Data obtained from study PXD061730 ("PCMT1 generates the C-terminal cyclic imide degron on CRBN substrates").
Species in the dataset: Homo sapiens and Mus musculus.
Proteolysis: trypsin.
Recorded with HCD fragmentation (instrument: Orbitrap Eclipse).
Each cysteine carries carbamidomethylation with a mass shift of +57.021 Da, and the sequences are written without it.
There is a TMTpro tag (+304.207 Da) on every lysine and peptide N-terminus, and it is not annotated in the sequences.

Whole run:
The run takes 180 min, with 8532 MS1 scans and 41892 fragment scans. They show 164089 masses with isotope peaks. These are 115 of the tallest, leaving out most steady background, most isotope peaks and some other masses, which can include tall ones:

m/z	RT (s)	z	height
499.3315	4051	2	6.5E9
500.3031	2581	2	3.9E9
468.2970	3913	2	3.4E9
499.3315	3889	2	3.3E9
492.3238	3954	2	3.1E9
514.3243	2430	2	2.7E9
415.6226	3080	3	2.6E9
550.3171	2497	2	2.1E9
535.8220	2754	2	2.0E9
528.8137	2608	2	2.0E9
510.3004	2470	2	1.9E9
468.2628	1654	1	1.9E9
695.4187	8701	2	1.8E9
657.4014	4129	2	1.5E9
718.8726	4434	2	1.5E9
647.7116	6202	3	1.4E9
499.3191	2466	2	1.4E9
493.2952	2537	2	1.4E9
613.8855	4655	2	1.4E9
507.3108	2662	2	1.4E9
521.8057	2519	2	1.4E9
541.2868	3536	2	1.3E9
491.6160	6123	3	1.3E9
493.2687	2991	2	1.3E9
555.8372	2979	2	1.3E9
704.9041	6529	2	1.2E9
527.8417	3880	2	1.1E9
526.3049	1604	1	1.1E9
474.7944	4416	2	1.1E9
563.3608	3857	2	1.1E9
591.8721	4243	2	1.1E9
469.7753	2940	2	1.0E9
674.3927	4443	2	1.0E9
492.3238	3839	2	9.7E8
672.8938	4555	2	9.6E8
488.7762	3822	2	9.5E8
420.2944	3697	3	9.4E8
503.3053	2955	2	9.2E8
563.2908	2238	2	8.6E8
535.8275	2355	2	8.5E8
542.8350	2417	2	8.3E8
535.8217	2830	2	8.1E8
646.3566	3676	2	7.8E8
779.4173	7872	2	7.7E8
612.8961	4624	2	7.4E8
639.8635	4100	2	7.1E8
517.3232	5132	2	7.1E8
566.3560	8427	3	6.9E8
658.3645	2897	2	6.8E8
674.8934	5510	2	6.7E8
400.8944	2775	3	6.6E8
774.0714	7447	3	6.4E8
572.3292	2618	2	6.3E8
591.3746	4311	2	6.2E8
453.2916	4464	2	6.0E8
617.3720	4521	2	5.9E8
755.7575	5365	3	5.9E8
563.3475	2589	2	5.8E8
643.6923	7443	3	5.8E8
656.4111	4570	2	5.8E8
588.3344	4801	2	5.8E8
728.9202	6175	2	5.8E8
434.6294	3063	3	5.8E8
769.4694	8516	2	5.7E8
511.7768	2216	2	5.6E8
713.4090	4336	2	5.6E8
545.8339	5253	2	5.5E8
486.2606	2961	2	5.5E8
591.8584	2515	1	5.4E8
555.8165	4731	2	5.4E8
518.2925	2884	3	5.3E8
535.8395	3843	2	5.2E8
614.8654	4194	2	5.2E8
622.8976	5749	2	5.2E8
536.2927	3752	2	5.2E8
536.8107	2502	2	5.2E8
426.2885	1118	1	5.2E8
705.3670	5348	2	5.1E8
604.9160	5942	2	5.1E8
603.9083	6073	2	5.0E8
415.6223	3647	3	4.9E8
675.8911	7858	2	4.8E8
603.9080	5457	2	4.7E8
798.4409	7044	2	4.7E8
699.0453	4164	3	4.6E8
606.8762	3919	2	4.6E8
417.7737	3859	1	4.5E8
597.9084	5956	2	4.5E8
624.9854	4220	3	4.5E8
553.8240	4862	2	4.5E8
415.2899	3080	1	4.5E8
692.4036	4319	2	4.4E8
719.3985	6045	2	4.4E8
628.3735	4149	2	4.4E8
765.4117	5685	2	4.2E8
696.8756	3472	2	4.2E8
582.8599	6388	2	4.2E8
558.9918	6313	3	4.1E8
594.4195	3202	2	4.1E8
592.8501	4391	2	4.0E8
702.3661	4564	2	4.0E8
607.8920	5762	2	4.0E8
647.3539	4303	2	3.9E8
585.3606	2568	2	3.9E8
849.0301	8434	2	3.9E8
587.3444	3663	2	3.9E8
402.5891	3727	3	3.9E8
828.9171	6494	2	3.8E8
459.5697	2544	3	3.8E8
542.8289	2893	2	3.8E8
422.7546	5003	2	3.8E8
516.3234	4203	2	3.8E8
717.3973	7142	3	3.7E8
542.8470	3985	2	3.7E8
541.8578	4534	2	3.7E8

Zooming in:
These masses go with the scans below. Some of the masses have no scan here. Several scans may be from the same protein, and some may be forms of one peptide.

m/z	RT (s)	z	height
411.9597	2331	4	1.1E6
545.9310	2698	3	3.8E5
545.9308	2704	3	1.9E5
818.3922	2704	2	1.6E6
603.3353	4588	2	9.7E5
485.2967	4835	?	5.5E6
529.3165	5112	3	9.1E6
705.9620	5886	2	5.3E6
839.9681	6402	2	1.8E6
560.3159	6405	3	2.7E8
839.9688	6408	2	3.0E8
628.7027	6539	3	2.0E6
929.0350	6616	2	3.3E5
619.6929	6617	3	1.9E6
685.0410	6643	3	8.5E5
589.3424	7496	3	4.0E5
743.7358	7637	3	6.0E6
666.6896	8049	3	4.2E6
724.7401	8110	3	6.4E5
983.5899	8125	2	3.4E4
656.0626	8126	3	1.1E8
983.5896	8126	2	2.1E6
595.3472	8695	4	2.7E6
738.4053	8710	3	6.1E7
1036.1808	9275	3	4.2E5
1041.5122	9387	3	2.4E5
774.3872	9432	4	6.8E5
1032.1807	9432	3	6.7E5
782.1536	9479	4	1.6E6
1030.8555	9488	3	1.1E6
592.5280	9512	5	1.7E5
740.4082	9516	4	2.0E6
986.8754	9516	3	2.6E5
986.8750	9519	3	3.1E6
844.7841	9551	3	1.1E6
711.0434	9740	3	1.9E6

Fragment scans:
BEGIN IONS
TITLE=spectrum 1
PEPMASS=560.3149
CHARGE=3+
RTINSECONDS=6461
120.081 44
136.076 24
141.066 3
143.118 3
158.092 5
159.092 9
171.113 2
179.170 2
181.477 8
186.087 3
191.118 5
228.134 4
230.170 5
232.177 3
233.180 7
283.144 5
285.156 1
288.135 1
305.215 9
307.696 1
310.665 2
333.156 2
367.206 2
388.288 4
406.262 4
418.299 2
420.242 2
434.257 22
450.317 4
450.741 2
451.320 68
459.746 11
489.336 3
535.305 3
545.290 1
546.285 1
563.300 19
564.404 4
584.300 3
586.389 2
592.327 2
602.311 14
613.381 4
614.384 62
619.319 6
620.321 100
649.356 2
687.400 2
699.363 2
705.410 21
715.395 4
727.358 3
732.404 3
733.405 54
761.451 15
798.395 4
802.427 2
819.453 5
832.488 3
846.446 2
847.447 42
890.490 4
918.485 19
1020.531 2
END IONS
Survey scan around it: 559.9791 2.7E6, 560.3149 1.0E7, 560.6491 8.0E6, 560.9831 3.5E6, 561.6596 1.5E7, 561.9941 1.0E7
Possible sequences:
1. EEGLNAFYK (99%)
Protein: Solute carrier family 25 member 3 (Slc25a3, Q8VEM8)
Peak assignments: immonium F 120.081; immonium Y 136.076; int. GL-CO 143.118; int. NA-CO 158.092; int. GL 171.113; int. NA 186.087; int. LN 228.134; int. GLN 285.156; intact tag 305.215; y2 2+ 307.696; int. NAF 333.156; a1 406.262; b1 434.257; y1 451.320; a2 535.305; b2-H2O 545.290; b2 563.300; a3 592.327; b3-H2O 602.311; y2 614.384; b3 620.321; a4 705.410; b4-H2O 715.395; b4 733.405; y3 761.451; a5 819.453; y4 832.488; b5 847.447; a6 890.490; b6 918.485

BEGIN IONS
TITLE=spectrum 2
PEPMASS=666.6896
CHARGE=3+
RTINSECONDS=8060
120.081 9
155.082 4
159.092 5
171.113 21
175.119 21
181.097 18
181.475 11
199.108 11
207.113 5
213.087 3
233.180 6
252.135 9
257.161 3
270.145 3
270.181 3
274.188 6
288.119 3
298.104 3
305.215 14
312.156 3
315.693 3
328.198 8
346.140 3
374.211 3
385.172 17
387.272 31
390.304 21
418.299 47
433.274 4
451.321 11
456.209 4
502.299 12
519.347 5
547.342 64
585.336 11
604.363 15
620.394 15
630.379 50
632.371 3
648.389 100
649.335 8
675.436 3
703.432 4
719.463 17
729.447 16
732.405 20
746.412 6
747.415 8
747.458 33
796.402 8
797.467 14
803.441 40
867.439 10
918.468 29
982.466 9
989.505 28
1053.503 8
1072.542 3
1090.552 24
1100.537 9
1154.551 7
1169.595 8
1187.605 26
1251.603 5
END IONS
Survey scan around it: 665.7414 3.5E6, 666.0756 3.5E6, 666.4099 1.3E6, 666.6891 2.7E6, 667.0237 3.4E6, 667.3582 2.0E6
Possible sequences:
1. IETVPTADAFM[Oxidation]DLVR (99%)
Protein: Excitatory amino acid transporter 4 (Slc1a6, O35544)
Peak assignments: immonium F 120.081; int. PT-CO 171.113; y1 175.119; int. PT-H2O 181.097; int. PT 199.108; int. PTA-H2O 252.135; y2-NH3 257.161; int. PTA 270.145; y2 274.188; int. TAD 288.119; intact tag 305.215; int. PTAD 385.172; y3 387.272; a1 390.304; b1 418.299; int. PTADA 456.209; y4 502.299; a2 519.347; b2 547.342; y5-CH4SO 585.336; a3 620.394; b3-H2O 630.379; b3 648.389; y5 649.335; a4 719.463; b4-H2O 729.447; y6-CH4SO 732.405; b4 747.458; y6 796.402; y7-CH4SO 803.441; y7 867.439; y8-CH4SO 918.468; y8 982.466; y9-CH4SO 989.505; y9 1053.503; y10-CH4SO 1090.552; y10 1154.551; y11-CH4SO 1187.605; y11 1251.603

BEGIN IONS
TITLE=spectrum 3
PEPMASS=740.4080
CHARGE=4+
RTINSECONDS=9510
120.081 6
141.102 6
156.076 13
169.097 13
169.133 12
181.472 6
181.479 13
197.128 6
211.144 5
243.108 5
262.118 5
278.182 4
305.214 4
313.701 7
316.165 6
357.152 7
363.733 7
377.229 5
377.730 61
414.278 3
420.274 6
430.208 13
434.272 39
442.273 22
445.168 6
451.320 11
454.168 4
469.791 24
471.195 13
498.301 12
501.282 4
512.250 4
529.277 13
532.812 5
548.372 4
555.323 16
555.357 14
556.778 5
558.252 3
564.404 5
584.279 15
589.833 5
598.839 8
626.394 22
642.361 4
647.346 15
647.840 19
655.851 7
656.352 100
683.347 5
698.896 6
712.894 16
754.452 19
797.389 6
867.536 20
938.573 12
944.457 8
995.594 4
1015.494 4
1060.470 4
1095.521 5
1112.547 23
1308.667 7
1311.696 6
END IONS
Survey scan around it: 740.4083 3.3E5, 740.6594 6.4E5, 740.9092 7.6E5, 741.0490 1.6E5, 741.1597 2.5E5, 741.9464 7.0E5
Possible sequences:
1. HIAQLAGNSDLILPVPAFNVINGGSH (99%)
Protein: Gamma-enolase (Eno2, P17183)
Peak assignments: immonium F 120.081; int. PA-CO 141.102; y1 156.076; int. PA 169.097; int. PV-CO 169.133; int. PV 197.128; int. LP 211.144; y2 243.108; int. FN 262.118; b2 2+ 278.182; intact tag 305.214; b3 2+ 313.701; int. PAF 316.165; y4 357.152; b4 2+ 377.730; a1 414.278; int. PAFN 430.208; b5 2+ 434.272; b1 442.273; y5-NH3 454.168; b6 2+ 469.791; y5 471.195; b7 2+ 498.301; int. PAFNV 529.277; b8 2+ 555.323; b2 555.357; y11 2+ 556.778; y6 584.279; b9-H2O 2+ 589.833; b9 2+ 598.839; b3 626.394; int. PAFNVI 642.361; b10-H2O 2+ 647.346; b10-NH3 2+ 647.840; b10 2+ 656.352; y7 683.347; b11 2+ 712.894; b4 754.452; y8 797.389; b5 867.536; b6 938.573; y9 944.457; b7 995.594; y10 1015.494; y11-NH3 1095.521; y11 1112.547; y13 1308.667; b10 1311.696

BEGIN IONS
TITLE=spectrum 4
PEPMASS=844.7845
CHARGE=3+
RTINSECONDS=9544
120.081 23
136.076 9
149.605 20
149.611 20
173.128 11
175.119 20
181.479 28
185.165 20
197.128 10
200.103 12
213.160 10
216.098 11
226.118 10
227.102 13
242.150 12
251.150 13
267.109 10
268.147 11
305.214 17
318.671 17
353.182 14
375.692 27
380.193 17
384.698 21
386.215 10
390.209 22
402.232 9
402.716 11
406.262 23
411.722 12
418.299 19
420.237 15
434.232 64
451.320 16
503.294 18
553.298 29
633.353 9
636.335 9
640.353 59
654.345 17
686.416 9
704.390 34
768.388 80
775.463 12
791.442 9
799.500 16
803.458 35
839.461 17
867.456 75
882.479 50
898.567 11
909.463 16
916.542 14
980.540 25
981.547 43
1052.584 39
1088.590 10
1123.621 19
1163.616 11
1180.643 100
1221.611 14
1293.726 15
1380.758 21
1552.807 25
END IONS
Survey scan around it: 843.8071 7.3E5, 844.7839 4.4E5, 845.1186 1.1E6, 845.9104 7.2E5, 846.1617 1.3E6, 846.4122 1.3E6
Possible sequences:
1. TM[Oxidation]TNVLGDSIGAAVIEHLSQR (99%)
Protein: Excitatory amino acid transporter 4 (Slc1a6, O35544)
Peak assignments: y1 175.119; int. VL-CO 185.165; int. GAA 200.103; int. VL 213.160; int. TN 216.098; int. IGA 242.150; int. HL 251.150; int. EH 267.109; intact tag 305.214; int. IEH 380.193; y3 390.209; b1 406.262; y4 503.294; b2 553.298; b3-H2O 636.335; y5 640.353; b3 654.345; b4-CH4SO 704.390; b4 768.388; b5-CH4SO 803.458; a5 839.461; b5 867.456; y7 882.479; b6-CH4SO 916.542; b6 980.540; y8 981.547; y9 1052.584; b8-CH4SO 1088.590; y10 1123.621; y11-NH3 1163.616; y11 1180.643; b9-H2O 1221.611; y12 1293.726; y13 1380.758; y15 1552.807

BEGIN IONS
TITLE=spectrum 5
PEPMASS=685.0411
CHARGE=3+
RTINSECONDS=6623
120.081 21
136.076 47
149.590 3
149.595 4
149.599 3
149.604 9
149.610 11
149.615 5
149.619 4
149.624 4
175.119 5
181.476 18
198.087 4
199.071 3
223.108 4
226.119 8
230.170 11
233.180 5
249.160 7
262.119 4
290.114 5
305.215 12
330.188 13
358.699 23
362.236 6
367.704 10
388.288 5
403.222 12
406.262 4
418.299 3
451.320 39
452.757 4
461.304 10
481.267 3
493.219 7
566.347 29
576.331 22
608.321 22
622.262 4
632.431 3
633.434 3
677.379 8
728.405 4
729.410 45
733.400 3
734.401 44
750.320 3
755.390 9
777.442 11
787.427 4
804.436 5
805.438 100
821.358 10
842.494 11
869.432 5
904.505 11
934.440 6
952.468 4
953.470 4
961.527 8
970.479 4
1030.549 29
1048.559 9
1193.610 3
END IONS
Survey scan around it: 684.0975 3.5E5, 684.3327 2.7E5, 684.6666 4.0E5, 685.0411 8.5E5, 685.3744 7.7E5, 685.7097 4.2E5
Possible sequences:
1. GVN[Deamidated]TGAVGSYIYDK (99%)
Protein: Cysteine-rich protein 2 (Crip2, Q9DCT8)
Peak assignments: immonium Y 136.076; intact tag 305.215; b1 362.236; y1 451.320; b2 461.304; y2 566.347; b3 576.331; b4 677.379; y3 729.410; b5 734.401; a6 777.442; b6-H2O 787.427; b6 805.438; y4 842.494; b7 904.505; b8 961.527; b9-H2O 1030.549; b9 1048.559; b10-H2O 1193.610

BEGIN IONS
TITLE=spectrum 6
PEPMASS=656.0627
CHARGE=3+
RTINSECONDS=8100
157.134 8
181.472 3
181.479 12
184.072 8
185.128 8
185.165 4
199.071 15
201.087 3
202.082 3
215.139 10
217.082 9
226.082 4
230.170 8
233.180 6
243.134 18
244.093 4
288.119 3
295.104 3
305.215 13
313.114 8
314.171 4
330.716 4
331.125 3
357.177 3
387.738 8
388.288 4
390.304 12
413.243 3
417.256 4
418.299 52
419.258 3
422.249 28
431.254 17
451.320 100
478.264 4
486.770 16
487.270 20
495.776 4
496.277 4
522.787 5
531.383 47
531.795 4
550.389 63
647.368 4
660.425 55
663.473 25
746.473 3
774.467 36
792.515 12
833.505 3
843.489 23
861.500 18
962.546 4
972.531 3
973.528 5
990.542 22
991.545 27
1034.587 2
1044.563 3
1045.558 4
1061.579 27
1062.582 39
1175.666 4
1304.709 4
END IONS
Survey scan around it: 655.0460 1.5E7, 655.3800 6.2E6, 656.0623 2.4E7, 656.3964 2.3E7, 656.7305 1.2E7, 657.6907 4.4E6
Possible sequences:
1. ILENSEALELVK (99%)
Protein: Gamma-enolase (Eno2, P17183)
Peak assignments: int. AL-CO 157.134; int. NS-H2O 184.072; int. AL 185.128; int. SE-H2O 199.071; int. EA 201.087; int. NS 202.082; int. LE-CO 215.139; int. SE 217.082; int. EN-H2O 226.082; int. LE 243.134; int. EN 244.093; int. SEA 288.119; intact tag 305.215; int. ENS-H2O 313.114; int. EAL 314.171; int. ENS 331.125; int. LEN 357.177; a1 390.304; b1 418.299; y1 451.320; b2 531.383; y2 550.389; b3 660.425; y3 663.473; a4 746.473; b4 774.467; y4 792.515; a5 833.505; b5-H2O 843.489; b5 861.500; a6 962.546; b6-H2O 972.531; b6 990.542; b6 iso1 991.545; b7-NH3 1044.563; b7-NH3 iso1 1045.558; b7 1061.579

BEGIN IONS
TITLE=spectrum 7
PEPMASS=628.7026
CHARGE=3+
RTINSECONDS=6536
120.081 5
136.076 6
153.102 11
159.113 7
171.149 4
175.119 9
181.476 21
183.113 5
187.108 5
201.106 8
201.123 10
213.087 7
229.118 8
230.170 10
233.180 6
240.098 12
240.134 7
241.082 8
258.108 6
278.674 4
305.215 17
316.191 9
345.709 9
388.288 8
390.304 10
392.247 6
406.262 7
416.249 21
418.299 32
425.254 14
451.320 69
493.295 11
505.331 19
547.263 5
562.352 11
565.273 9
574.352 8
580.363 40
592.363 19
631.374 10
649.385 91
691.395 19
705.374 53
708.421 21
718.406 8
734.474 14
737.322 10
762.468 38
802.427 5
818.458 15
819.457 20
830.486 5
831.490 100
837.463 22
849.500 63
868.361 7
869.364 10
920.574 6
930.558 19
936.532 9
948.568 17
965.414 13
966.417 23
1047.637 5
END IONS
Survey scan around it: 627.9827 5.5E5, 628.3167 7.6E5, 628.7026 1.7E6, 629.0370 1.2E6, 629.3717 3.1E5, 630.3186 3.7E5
Possible sequences:
1. ISSGISVVEQEK (50%)
2. ISSGLSVVEQEK (50%)
Protein: Gamma-enolase (Eno2, P17183)
Peak assignments, taking the likeliest candidate: int. SV-CO 159.113; int. IS-H2O 183.113; int. SV 187.108; int. IS 201.123; int. VE 229.118; int. EQ-H2O 240.098; int. EQ 258.108; intact tag 305.215; y3-H2O 2+ 345.709; a1 390.304; b1 418.299; y1 451.320; b2 505.331; y2-H2O 562.352; b3-H2O 574.352; y2 580.363; b3 592.363; b4-H2O 631.374; b4 649.385; y3-NH3 691.395; y3 708.421; a5 734.474; b5 762.468; y4-H2O 819.457; b6-H2O 831.490; y4 837.463; b6 849.500; a7 920.574; b7-H2O 930.558; y5 936.532; b7 948.568; b8 1047.637

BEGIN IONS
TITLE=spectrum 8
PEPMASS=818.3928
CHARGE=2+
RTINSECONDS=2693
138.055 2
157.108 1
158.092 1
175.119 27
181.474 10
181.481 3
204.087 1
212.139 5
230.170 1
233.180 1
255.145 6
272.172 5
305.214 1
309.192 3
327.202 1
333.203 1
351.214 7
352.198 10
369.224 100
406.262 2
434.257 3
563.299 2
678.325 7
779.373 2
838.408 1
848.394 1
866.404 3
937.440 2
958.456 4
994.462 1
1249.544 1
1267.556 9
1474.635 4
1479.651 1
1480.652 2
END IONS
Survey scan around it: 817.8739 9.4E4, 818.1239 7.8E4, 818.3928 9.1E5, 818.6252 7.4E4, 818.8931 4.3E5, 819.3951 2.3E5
Possible sequences:
1. EEDTSAGTGDPPR (99%)
Protein: Ubiquitin carboxyl-terminal hydrolase 5 (Usp5, P56399)
Peak assignments: y1-H2O 157.108; y1-NH3 158.092; y1 175.119; y2-NH3 255.145; y2 272.172; intact tag 305.214; y3-H2O 351.214; y3-NH3 352.198; y3 369.224; a1 406.262; b1 434.257; b2 563.299; b3 678.325; b4 779.373; a5 838.408; b5-H2O 848.394; b5 866.404; b6 937.440; y10 958.456; b7 994.462; b10-H2O 1249.544; b10 1267.556

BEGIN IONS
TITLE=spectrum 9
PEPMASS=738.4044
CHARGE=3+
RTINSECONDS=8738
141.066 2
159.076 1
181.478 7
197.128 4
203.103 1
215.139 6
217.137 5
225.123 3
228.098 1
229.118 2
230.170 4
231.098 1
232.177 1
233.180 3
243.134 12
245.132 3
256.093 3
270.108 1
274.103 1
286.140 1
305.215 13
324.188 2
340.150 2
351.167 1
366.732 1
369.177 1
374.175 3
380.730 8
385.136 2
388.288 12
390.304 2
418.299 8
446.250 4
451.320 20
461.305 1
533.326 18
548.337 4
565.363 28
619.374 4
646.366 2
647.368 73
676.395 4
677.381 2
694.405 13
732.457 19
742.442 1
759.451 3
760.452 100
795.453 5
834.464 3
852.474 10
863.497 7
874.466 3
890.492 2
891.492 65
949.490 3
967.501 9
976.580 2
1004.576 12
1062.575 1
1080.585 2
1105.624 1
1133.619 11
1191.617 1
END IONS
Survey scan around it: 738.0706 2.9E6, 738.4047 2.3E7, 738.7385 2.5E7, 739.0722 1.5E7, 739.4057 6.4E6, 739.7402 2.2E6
Possible sequences:
1. LDNLMLELDGTENK (99%)
Protein: Gamma-enolase (Eno2, P17183)
Peak assignments: int. GT-H2O 141.066; int. GT 159.076; int. TE-CO 203.103; int. LE-CO 215.139; int. LM-CO 217.137; int. LE-H2O 225.123; int. LD 229.118; int. TE 231.098; int. LE 243.134; int. LM 245.132; int. DGT-H2O 256.093; int. DGT 274.103; int. LDG 286.140; intact tag 305.215; int. MLE 374.175; a1 390.304; b1 418.299; y1 451.320; b2 533.326; y2-NH3 548.337; y2 565.363; a3 619.374; b3 647.368; y3-H2O 676.395; y3-NH3 677.381; y3 694.405; a4 732.457; b4-H2O 742.442; b4 760.452; y4 795.453; y5-H2O 834.464; y5 852.474; a5 863.497; b5-NH3 874.466; b5 891.492; y6-H2O 949.490; y6 967.501; a6 976.580; b6 1004.576; y7-H2O 1062.575; y7 1080.585; a7 1105.624; b7 1133.619; y8-H2O 1191.617

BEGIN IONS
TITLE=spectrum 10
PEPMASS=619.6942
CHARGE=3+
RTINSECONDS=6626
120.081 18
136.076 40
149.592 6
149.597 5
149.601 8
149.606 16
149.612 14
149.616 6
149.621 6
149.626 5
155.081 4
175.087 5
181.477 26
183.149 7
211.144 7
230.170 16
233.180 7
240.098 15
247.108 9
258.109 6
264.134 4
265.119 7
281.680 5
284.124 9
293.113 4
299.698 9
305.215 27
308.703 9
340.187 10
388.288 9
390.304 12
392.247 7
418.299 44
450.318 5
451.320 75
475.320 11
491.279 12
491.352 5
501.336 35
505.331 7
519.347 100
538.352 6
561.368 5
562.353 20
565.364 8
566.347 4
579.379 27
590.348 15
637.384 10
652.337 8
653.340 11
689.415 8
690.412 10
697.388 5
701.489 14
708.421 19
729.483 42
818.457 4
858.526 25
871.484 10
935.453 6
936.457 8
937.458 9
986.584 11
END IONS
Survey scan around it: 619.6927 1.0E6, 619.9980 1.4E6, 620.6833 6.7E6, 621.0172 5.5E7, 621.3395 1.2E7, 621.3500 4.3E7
Possible sequences:
1. LTPLEQYEQK (95%)
Protein: Amyloid beta precursor like protein 1 (Aplp1, Q03157)
Peak assignments: immonium Y 136.076; int. PL-CO 183.149; int. PL 211.144; int. EQ-H2O 240.098; int. EQ 258.109; int. YE-CO 265.119; y2-NH3 2+ 281.680; int. YE 293.113; intact tag 305.215; int. PLE 340.187; a1 390.304; b1 418.299; y1 451.320; a2 491.352; b2-H2O 501.336; b2 519.347; y2-H2O 561.368; y2-NH3 562.353; y2 579.379; y3-H2O 690.412; a4 701.489; y3 708.421; b4 729.483; b5 858.526; y4 871.484; b6 986.584

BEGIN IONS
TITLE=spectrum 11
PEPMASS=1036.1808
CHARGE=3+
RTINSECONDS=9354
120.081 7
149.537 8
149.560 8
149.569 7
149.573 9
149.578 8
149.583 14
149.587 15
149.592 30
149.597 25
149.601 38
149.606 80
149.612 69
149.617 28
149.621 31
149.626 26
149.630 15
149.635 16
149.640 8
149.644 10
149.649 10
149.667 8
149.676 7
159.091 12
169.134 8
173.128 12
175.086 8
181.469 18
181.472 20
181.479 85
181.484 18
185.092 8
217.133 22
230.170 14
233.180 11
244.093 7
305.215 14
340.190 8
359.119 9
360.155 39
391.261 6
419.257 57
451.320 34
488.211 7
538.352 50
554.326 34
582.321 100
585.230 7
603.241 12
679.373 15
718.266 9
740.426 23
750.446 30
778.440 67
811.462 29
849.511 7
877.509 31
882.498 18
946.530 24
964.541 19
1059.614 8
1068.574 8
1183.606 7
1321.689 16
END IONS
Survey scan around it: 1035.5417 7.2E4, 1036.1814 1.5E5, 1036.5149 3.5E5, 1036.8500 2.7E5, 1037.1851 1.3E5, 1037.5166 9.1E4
Possible sequences:
1. NYPVVSIEDPFDQDDWAAW[Oxidation]SK (90%)
Protein: Gamma-enolase (Eno2, P17183)
Peak assignments: immonium F 120.081; immonium W 159.091; int. DQ 244.093; intact tag 305.215; int. DQD 359.119; int. DPF 360.155; a1 391.261; b1 419.257; y1 451.320; int. PFDQ 488.211; y2 538.352; a2 554.326; b2 582.321; int. PFDQD 603.241; b3 679.373; int. PFDQDD 718.266; y3 740.426; a4 750.446; b4 778.440; y4 811.462; a5 849.511; b5 877.509; y5 882.498; b6-H2O 946.530; b6 964.541; b7-H2O 1059.614; y6 1068.574; y7 1183.606; b9 1321.689

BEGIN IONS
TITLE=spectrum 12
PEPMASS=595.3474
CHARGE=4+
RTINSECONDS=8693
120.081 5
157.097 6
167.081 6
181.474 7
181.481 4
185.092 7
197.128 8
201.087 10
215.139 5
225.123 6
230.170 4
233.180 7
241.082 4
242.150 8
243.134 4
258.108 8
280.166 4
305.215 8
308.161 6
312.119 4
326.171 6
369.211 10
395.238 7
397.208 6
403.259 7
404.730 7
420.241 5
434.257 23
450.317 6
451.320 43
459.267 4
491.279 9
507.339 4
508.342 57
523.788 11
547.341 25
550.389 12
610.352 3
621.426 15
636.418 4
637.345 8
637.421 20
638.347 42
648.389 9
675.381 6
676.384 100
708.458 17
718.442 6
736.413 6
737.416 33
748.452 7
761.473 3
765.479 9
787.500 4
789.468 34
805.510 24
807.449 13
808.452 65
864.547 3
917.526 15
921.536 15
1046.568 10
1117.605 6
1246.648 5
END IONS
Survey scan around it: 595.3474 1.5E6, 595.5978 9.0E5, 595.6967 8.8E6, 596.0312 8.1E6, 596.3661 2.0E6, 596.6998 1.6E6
Possible sequences:
1. ELELQEAELTLPSLGK (99%)
Protein: Excitatory amino acid transporter 4 (Slc1a6, O35544)
Peak assignments: int. PS-CO 157.097; int. PS-H2O 167.081; int. PS 185.092; int. LT-H2O 197.128; int. EA 201.087; int. LT 215.139; int. LE-H2O 225.123; int. LQ 242.150; int. LE 243.134; int. QE 258.108; intact tag 305.215; y5 2+ 403.259; b1 434.257; y1 451.320; y2 508.342; b2 547.341; y3 621.426; a3 648.389; b3 676.384; y4 708.458; a4 761.473; y5-H2O 787.500; b4 789.468; y5 805.510; b5 917.526; b6 1046.568; b7 1117.605; b8 1246.648

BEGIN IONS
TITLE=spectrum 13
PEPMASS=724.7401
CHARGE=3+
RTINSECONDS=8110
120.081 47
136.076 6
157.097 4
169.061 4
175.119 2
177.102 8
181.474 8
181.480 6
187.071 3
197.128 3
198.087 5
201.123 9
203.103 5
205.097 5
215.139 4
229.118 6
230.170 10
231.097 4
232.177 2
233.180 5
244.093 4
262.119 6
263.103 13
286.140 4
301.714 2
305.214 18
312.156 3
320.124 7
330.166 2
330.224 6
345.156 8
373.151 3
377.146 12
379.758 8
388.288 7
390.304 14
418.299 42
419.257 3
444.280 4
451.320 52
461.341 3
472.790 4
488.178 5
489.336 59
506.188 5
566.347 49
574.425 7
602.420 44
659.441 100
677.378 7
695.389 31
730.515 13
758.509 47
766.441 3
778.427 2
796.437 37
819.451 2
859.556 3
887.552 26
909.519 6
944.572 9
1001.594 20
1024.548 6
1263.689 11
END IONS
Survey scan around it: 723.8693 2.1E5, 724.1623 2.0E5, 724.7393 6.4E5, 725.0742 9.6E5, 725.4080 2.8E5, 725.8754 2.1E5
Possible sequences:
1. LAIGVEGGFDLTEDK (99%)
Protein: Ubiquitin carboxyl-terminal hydrolase 5 (Usp5, P56399)
Peak assignments: immonium F 120.081; int. GV 157.097; int. EG-H2O 169.061; int. GF-CO 177.102; int. EG 187.071; int. LT-H2O 197.128; int. VE-CO 201.123; int. TE-CO 203.103; int. GF 205.097; int. LT 215.139; int. VE 229.118; int. TE 231.097; int. EGG 244.093; int. GGF 262.119; int. FD 263.103; int. GVE 286.140; intact tag 305.214; int. DLT-H2O 312.156; int. GFD 320.124; int. DLT 330.166; int. GGFD 377.146; a1 390.304; b1 418.299; y1 451.320; a2 461.341; b2 489.336; y2 566.347; a3 574.425; b3 602.420; b4 659.441; y3-H2O 677.378; y3 695.389; a5 730.515; b5 758.509; y4-H2O 778.427; y4 796.437; a6 859.556; b6 887.552; y5 909.519; b7 944.572; b8 1001.594; y6 1024.548; b10 1263.689

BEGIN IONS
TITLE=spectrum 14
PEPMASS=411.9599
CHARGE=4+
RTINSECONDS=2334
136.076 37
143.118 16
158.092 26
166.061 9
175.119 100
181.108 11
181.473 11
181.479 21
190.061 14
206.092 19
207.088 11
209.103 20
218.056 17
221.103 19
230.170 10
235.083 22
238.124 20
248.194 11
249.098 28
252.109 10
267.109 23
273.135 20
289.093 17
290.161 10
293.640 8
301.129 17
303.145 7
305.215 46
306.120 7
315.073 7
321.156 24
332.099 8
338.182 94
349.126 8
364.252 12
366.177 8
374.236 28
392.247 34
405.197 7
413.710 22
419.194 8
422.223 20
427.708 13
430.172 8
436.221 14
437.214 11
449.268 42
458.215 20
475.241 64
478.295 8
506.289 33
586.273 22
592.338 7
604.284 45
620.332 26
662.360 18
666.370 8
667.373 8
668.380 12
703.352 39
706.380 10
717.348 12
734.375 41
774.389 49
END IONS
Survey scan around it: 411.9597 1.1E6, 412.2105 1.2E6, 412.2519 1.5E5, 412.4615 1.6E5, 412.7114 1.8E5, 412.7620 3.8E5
Possible sequences:
1. SGGNNHAVEHYR (99%)
Protein: Ubiquitin carboxyl-terminal hydrolase 5 (Usp5, P56399)
Peak assignments: immonium Y 136.076; y1-NH3 158.092; y1 175.119; int. HA-CO 181.108; int. HA 209.103; y3 2+ 238.124; int. EH-H2O 249.098; int. NH 252.109; int. EH 267.109; int. HY-CO 273.135; y4-H2O 2+ 293.640; int. HY 301.129; intact tag 305.215; y2-NH3 321.156; y2 338.182; a1 364.252; int. VEH 366.177; b1 392.247; b6-NH3 2+ 427.708; int. EHY 430.172; b6 2+ 436.221; int. HAVE 437.214; b2 449.268; y3-NH3 458.215; y3 475.241; a3 478.295; b3 506.289; y4-H2O 586.273; a4 592.338; y4 604.284; b4 620.332; y5 703.352; a5 706.380; b5-NH3 717.348; b5 734.375; y6 774.389

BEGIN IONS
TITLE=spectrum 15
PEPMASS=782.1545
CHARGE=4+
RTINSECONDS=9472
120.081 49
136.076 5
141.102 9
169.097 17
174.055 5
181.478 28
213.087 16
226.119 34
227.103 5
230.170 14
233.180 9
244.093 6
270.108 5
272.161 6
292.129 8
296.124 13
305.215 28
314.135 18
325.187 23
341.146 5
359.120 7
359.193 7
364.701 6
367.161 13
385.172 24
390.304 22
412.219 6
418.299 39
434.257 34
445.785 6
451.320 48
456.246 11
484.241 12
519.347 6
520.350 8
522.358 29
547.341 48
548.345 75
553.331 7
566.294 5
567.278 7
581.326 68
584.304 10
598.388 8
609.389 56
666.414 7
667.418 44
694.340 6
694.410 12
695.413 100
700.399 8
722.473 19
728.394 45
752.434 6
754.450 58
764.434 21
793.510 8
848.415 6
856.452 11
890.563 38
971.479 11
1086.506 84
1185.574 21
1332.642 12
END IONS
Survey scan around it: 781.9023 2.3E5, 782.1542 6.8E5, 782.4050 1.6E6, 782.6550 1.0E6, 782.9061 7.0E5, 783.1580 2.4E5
Possible sequences: no peptide assigned

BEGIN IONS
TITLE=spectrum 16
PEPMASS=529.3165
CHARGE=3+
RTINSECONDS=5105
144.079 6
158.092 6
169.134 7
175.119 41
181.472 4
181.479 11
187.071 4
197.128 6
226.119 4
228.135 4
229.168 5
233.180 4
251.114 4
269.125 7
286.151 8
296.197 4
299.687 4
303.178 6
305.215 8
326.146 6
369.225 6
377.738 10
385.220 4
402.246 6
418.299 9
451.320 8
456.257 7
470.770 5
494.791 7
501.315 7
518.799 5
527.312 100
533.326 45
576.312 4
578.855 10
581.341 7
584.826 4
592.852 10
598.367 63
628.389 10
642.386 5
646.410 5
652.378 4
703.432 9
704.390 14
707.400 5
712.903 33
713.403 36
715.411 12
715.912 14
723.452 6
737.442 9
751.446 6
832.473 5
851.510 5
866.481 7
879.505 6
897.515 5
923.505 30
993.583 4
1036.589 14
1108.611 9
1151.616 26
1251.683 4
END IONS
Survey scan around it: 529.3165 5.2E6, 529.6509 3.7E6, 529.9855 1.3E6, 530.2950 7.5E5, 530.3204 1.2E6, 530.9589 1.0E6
Possible sequences:
1. IDLGERPVVQR (99%)
Protein: TBC1 domain family member 15 (Tbc1d15, Q9CXF4)
Peak assignments: y1-NH3 158.092; int. PV-CO 169.134; y1 175.119; int. GE 187.071; int. PV 197.128; int. VQ 228.135; y2-NH3 286.151; int. PVV 296.197; y5 2+ 299.687; y2 303.178; intact tag 305.215; y6-NH3 2+ 369.225; y6 2+ 377.738; y3-NH3 385.220; y3 402.246; b1 418.299; int. LGER 456.257; y8 2+ 470.770; b6 2+ 494.791; y4 501.315; y9-NH3 2+ 518.799; y9 2+ 527.312; b2 533.326; y10-NH3 2+ 576.312; y5-NH3 581.341; y10 2+ 584.826; b8 2+ 592.852; y5 598.367; b9 2+ 642.386; b3 646.410; b4 703.432; y6-NH3 737.442; b5 832.473; y7-NH3 866.481; y8-NH3 923.505; y9-NH3 1036.589; y10-NH3 1151.616

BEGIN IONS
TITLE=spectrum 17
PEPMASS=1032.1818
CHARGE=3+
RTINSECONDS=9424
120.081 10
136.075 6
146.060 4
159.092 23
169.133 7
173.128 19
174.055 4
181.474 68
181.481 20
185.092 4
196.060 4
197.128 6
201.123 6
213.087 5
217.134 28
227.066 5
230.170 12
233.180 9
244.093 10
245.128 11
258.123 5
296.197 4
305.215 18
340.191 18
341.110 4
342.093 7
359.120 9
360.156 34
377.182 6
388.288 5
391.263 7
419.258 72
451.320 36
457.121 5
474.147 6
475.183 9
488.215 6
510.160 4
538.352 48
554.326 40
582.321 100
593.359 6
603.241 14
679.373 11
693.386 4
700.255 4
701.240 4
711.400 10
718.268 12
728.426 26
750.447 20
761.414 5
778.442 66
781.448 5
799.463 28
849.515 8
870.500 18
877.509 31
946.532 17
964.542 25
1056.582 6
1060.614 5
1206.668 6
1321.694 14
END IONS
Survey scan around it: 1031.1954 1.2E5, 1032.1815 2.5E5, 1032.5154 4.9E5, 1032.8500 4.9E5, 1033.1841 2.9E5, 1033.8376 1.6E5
Relative to scan 11, the neutral mass is about 12.00 Da lighter. Recurring here: scan 11's b2, b3, b4, b5, b6, b9, y1 and y2. Shifted by that mass: scan 11's y3 to 728.426, y4 to 799.463, y5 to 870.500, y6 to 1056.582.
Possible sequences:
1. NYPVVSIEDPFDQDDWAAW[Trp->Kynurenin]SK (90%)
Protein: Gamma-enolase (Eno2, P17183)
Peak assignments: immonium F 120.081; immonium Y 136.075; immonium W 159.092; int. PV-CO 169.133; int. SI-CO 173.128; int. DP-CO 185.092; int. PV 197.128; int. SI 201.123; int. DP 213.087; int. PF-CO 217.134; int. DQ 244.093; int. PF 245.128; int. WA 258.123; int. PVV 296.197; intact tag 305.215; int. DQD 359.120; int. DPF 360.156; a1 391.263; b1 419.258; y1 451.320; int. DQDD 474.147; int. DPFD 475.183; int. PFDQ 488.215; y2 538.352; a2 554.326; b2 582.321; int. PFDQD 603.241; b3 679.373; y3-NH3 711.400; int. PFDQDD 718.268; y3 728.426; a4 750.447; b4-NH3 761.414; b4 778.442; y4-H2O 781.448; y4 799.463; a5 849.515; y5 870.500; b5 877.509; b6-H2O 946.532; b6 964.542; y6 1056.582; b8 1206.668; b9 1321.694

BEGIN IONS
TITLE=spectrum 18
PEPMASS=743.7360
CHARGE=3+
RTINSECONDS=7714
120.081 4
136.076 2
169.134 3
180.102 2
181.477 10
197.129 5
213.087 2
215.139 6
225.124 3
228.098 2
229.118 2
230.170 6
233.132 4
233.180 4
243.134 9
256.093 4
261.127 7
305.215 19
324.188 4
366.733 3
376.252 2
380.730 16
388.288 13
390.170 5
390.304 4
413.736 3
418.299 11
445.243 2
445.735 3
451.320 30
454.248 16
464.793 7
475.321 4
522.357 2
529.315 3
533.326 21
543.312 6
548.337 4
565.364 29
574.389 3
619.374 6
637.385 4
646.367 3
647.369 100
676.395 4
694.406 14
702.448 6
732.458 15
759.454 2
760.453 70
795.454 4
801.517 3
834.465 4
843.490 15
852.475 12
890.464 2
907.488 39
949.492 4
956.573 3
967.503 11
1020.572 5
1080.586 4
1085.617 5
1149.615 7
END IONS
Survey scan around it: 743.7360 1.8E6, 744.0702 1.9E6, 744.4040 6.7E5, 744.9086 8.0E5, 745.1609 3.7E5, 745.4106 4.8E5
Against scan 9, the neutral mass is about 15.99 Da heavier. Recurring here: that scan's b4, y1, y2, y3, y4, y5, y6 and y7. Moved by the same mass: scan 9's b5 to 907.488, b6 to 1020.572, b7 to 1149.615.
Possible sequences:
1. LDNLM[Oxidation]LELDGTENK (99%)
Protein: Gamma-enolase (Eno2, P17183)
Peak assignments: int. LE-CO 215.139; int. LE-H2O 225.124; int. LD 229.118; int. LM[Oxidation]-CO 233.132; int. LE 243.134; int. LM[Oxidation] 261.127; intact tag 305.215; int. M[Oxidation]LE 390.170; a1 390.304; b1 418.299; y1 451.320; b2 533.326; y2-NH3 548.337; y2 565.364; a3 619.374; b3 647.369; y3-H2O 676.395; y3 694.406; a4 732.458; b4 760.453; y4 795.454; y5-H2O 834.465; b5-CH4SO 843.490; y5 852.475; b5-NH3 890.464; b5 907.488; y6-H2O 949.492; b6-CH4SO 956.573; y6 967.503; b6 1020.572; y7 1080.586; b7-CH4SO 1085.617; b7 1149.615

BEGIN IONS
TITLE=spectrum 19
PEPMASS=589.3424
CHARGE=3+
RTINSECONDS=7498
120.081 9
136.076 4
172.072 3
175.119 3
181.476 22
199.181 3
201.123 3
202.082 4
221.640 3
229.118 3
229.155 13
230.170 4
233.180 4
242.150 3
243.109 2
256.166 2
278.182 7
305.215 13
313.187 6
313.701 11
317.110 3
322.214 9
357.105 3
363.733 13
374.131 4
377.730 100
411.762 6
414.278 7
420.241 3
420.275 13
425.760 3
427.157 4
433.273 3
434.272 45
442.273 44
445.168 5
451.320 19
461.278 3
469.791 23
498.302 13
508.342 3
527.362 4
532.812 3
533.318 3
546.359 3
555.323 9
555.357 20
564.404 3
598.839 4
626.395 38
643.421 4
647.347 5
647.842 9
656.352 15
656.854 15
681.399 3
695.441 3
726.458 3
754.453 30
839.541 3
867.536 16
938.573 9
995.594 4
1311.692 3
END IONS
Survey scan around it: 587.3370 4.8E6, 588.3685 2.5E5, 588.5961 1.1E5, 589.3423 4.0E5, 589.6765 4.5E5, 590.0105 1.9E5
Relative to scan 3, this peptide measures about 1192.60 Da lighter. Shared peaks include that scan's b6, b6 2+, b7, b7 2+, b8 2+, b9 2+, b10 and b10 2+.
Possible sequences:
1. HIAQLAGNSDLILP (99%)
Protein: Gamma-enolase (Eno2, P17183)
Peak assignments: int. GN 172.072; int. DL-CO 201.123; int. NS 202.082; b1 2+ 221.640; int. DL 229.118; y2 229.155; int. QL 242.150; int. AGN 243.109; b2 2+ 278.182; intact tag 305.215; int. IAQ 313.187; b3 2+ 313.701; int. NSD 317.110; int. GNSD 374.131; b4 2+ 377.730; a1 414.278; b5-NH3 2+ 425.760; b5 2+ 434.272; b1 442.273; b6-NH3 2+ 461.278; b6 2+ 469.791; b7 2+ 498.302; a2 527.362; b8 2+ 555.323; b2 555.357; b9 2+ 598.839; b3 626.395; b10-H2O 2+ 647.347; b10-NH3 2+ 647.842; b10 2+ 656.352; b10 2+ iso1 656.854; a4 726.458; b4 754.453; a5 839.541; b5 867.536; b6 938.573; b7 995.594; b10 1311.692

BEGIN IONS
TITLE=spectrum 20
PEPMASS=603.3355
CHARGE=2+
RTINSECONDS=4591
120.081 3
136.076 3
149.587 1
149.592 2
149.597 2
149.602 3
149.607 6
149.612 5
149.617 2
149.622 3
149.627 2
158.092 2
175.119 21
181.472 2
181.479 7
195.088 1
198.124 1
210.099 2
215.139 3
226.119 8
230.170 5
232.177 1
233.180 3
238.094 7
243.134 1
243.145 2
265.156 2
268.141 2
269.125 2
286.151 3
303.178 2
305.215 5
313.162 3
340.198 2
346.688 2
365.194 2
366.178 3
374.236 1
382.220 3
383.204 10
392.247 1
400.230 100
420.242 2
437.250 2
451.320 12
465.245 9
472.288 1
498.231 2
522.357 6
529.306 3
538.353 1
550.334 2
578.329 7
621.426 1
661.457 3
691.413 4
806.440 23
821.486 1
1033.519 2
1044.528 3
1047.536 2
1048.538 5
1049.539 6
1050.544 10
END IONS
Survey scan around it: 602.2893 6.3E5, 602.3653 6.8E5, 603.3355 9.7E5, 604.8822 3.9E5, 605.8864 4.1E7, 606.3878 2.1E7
Possible sequences:
1. CLLDPQR (99%)
Protein: Amyloid beta precursor like protein 1 (Aplp1, Q03157)
Peak assignments: y1-NH3 158.092; y1 175.119; int. PQ-CO 198.124; int. PQ 226.119; y2-NH3 286.151; y2 303.178; intact tag 305.215; y3-H2O 382.220; y3-NH3 383.204; y3 400.230; a1 437.250; b1 465.245; y4-NH3 498.231; a2 550.334; b2 578.329; b3 691.413; b4 806.440

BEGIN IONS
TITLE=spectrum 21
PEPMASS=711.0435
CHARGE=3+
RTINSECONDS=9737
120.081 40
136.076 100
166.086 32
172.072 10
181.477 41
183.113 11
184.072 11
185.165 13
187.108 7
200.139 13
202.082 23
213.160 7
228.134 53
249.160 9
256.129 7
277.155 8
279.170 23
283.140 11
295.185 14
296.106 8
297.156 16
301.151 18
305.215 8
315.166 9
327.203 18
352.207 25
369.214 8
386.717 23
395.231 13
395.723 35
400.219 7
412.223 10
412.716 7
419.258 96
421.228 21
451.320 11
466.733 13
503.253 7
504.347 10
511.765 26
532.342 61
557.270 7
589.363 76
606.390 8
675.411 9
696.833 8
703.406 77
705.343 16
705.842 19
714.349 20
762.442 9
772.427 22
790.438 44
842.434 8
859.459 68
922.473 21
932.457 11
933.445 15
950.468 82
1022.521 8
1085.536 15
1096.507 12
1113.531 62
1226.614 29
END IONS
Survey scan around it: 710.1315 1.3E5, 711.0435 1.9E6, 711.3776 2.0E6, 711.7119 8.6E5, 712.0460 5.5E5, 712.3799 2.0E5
Possible sequences:
1. NLGNSCYLNSVVQVLF (99%)
Protein: Ubiquitin carboxyl-terminal hydrolase 5 (Usp5, P56399)
Peak assignments: immonium F 120.081; immonium Y 136.076; y1 166.086; int. GN 172.072; int. NS-H2O 184.072; int. VL-CO 185.165; int. SV 187.108; int. LN-CO 200.139; int. NS 202.082; int. VL 213.160; int. LN 228.134; int. YL-CO 249.160; int. YL 277.155; y2 279.170; int. NSV-H2O 283.140; int. LNS-H2O 297.156; int. NSV 301.151; intact tag 305.215; int. LNS 315.166; int. VVQ 327.203; int. NSVV 400.219; b1 419.258; a2 504.347; b2 532.342; b3 589.363; a4 675.411; b4 703.406; a5 762.442; b5-H2O 772.427; b5 790.438; a6 922.473; b6-H2O 932.457; b6-NH3 933.445; b6 950.468; a7 1085.536; b7-NH3 1096.507; b7 1113.531; b8 1226.614

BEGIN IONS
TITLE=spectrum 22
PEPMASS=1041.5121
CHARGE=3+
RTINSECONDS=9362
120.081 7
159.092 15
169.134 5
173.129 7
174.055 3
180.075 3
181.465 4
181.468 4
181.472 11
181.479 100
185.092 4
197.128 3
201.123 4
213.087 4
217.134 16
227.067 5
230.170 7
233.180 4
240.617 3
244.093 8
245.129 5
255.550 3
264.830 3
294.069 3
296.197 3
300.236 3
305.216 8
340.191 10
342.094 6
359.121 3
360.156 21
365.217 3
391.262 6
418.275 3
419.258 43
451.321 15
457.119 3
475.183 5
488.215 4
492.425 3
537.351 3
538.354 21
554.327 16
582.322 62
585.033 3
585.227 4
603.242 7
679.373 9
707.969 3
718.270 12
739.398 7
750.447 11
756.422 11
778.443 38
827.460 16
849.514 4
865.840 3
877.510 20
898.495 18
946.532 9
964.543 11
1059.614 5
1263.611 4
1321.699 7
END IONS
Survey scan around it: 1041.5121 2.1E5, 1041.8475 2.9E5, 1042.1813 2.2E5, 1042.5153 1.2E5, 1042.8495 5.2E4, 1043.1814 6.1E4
Compared with scan 11, the neutral mass is about 15.99 Da heavier. Shared peaks include that scan's b2, b3, b4, b5, b6, b9, y1 and y2. Moved by the same mass: scan 11's y3 to 756.422, y4 to 827.460, y5 to 898.495.
Possible sequences:
1. NYPVVSIEDPFDQDDWAAW[Dioxidation]SK (90%)
Protein: Gamma-enolase (Eno2, P17183)
Peak assignments: immonium F 120.081; immonium W 159.092; int. PV-CO 169.134; int. SI-CO 173.129; int. DP-CO 185.092; int. PV 197.128; int. SI 201.123; int. DP 213.087; int. PF-CO 217.134; int. DQ 244.093; int. PF 245.129; int. PVV 296.197; intact tag 305.216; int. DQD 359.121; int. DPF 360.156; a1 391.262; b1 419.258; y1 451.321; int. DPFD 475.183; int. PFDQ 488.215; y2 538.354; a2 554.327; b2 582.322; int. PFDQD 603.242; b3 679.373; int. PFDQDD 718.270; y3-NH3 739.398; a4 750.447; y3 756.422; b4 778.443; y4 827.460; a5 849.514; b5 877.510; y5 898.495; b6-H2O 946.532; b6 964.543; b7-H2O 1059.614; b9 1321.699

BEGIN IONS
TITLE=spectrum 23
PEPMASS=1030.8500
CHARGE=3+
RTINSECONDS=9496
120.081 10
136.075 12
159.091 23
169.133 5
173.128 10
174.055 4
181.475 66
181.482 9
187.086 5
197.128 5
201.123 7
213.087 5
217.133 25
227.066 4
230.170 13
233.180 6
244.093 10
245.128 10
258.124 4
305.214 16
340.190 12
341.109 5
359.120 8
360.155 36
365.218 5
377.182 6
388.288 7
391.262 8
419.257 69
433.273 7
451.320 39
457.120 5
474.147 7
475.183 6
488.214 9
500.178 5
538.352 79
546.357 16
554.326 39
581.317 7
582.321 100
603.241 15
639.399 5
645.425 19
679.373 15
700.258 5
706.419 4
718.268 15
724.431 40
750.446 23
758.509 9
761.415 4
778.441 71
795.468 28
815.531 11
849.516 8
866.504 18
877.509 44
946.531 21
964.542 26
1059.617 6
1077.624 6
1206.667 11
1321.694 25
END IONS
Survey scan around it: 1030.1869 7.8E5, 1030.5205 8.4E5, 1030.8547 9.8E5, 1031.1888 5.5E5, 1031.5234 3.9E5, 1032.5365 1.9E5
Compared with scan 17, the neutral mass is about 4.00 Da lighter. Recurring here: that scan's b3, b4, b5, b6, b8, b9, y1 and y2. Shifted by that mass: that scan's y3 to 724.431, y4 to 795.468, y5 to 866.504.
Possible sequences:
1. NYPVVSIEDPFDQDDWAAWSK (99%)
Protein: Gamma-enolase (Eno2, P17183)
Peak assignments: immonium F 120.081; immonium Y 136.075; immonium W 159.091; int. PV-CO 169.133; int. SI-CO 173.128; int. PV 197.128; int. SI 201.123; int. DP 213.087; int. PF-CO 217.133; int. DQ 244.093; int. PF 245.128; int. WA 258.124; intact tag 305.214; int. DQD 359.120; int. DPF 360.155; a1 391.262; b1 419.257; y1 451.320; int. DQDD 474.147; int. DPFD 475.183; int. PFDQ 488.214; y2 538.352; a2 554.326; b2 582.321; int. PFDQD 603.241; b3 679.373; y3-H2O 706.419; int. PFDQDD 718.268; y3 724.431; a4 750.446; b4-NH3 761.415; b4 778.441; y4 795.468; a5 849.516; y5 866.504; b5 877.509; b6-H2O 946.531; b6 964.542; b7-H2O 1059.617; b7 1077.624; b8 1206.667; b9 1321.694

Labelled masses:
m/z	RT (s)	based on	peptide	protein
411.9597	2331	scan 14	SGGNNHAVEHYR	Usp5
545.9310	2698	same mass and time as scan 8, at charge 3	EEDTSAGTGDPPR	Usp5
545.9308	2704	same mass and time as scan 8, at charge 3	EEDTSAGTGDPPR	Usp5
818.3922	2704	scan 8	EEDTSAGTGDPPR	Usp5
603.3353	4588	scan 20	CLLDPQR	Aplp1
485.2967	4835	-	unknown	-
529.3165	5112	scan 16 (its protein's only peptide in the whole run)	IDLGERPVVQR	Tbc1d15 (rests on one peptide)
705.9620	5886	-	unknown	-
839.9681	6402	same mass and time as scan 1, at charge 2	EEGLNAFYK	Slc25a3
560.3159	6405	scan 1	EEGLNAFYK	Slc25a3
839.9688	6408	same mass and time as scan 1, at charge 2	EEGLNAFYK	Slc25a3
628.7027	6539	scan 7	ISSGISVVEQEK (I or L uncertain)	Eno2
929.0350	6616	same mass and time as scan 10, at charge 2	LTPLEQYEQK	Aplp1
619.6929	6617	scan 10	LTPLEQYEQK	Aplp1
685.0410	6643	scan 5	GVN[Deamidated]TGAVGSYIYDK	Crip2
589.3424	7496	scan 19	HIAQLAGNSDLILP	Eno2
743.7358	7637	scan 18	LDNLM[Oxidation]LELDGTENK	Eno2
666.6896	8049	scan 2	IETVPTADAFM[Oxidation]DLVR	Slc1a6
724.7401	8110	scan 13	LAIGVEGGFDLTEDK	Usp5
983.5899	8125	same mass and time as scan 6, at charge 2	ILENSEALELVK	Eno2
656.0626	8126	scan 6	ILENSEALELVK	Eno2
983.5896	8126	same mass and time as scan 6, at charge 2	ILENSEALELVK	Eno2
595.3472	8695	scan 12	ELELQEAELTLPSLGK	Slc1a6
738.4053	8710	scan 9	LDNLMLELDGTENK	Eno2
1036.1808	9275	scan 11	NYPVVSIEDPFDQDDWAAW[Oxidation]SK	Eno2
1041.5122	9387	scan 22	NYPVVSIEDPFDQDDWAAW[Dioxidation]SK	Eno2
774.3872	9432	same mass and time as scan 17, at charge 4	NYPVVSIEDPFDQDDWAAW[Trp->Kynurenin]SK	Eno2
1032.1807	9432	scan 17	NYPVVSIEDPFDQDDWAAW[Trp->Kynurenin]SK	Eno2
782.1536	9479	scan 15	unknown	-
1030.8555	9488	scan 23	NYPVVSIEDPFDQDDWAAWSK	Eno2
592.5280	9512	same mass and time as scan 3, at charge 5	HIAQLAGNSDLILPVPAFNVINGGSH	Eno2
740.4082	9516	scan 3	HIAQLAGNSDLILPVPAFNVINGGSH	Eno2
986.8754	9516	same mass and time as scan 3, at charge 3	HIAQLAGNSDLILPVPAFNVINGGSH	Eno2
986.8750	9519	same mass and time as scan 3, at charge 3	HIAQLAGNSDLILPVPAFNVINGGSH	Eno2
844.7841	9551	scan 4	TM[Oxidation]TNVLGDSIGAAVIEHLSQR	Slc1a6
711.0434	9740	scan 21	NLGNSCYLNSVVQVLF	Usp5

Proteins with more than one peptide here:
- Scans 2, 4 and 12: 3 peptides of Excitatory amino acid transporter 4 (Slc1a6, O35544). These scans cover residues 166-180 and 502-538 of its 561 residues.
- Scans 3, 6, 7, 9, 11, 17, 18, 19, 22 and 23: 6 peptides of Gamma-enolase (Eno2, P17183). These scans cover residues 78-103, 133-158, 217-228 and 286-306 of its 434 residues.
- Scans 8, 13, 14 and 21: 4 peptides of Ubiquitin carboxyl-terminal hydrolase 5 (Usp5, P56399). These scans cover residues 81-93, 99-113, 227-238 and 330-345 of its 858 residues.
- Scans 10 and 20: 2 peptides of Amyloid beta precursor like protein 1 (Aplp1, Q03157). These scans cover residues 84-90 and 544-553 of its 654 residues.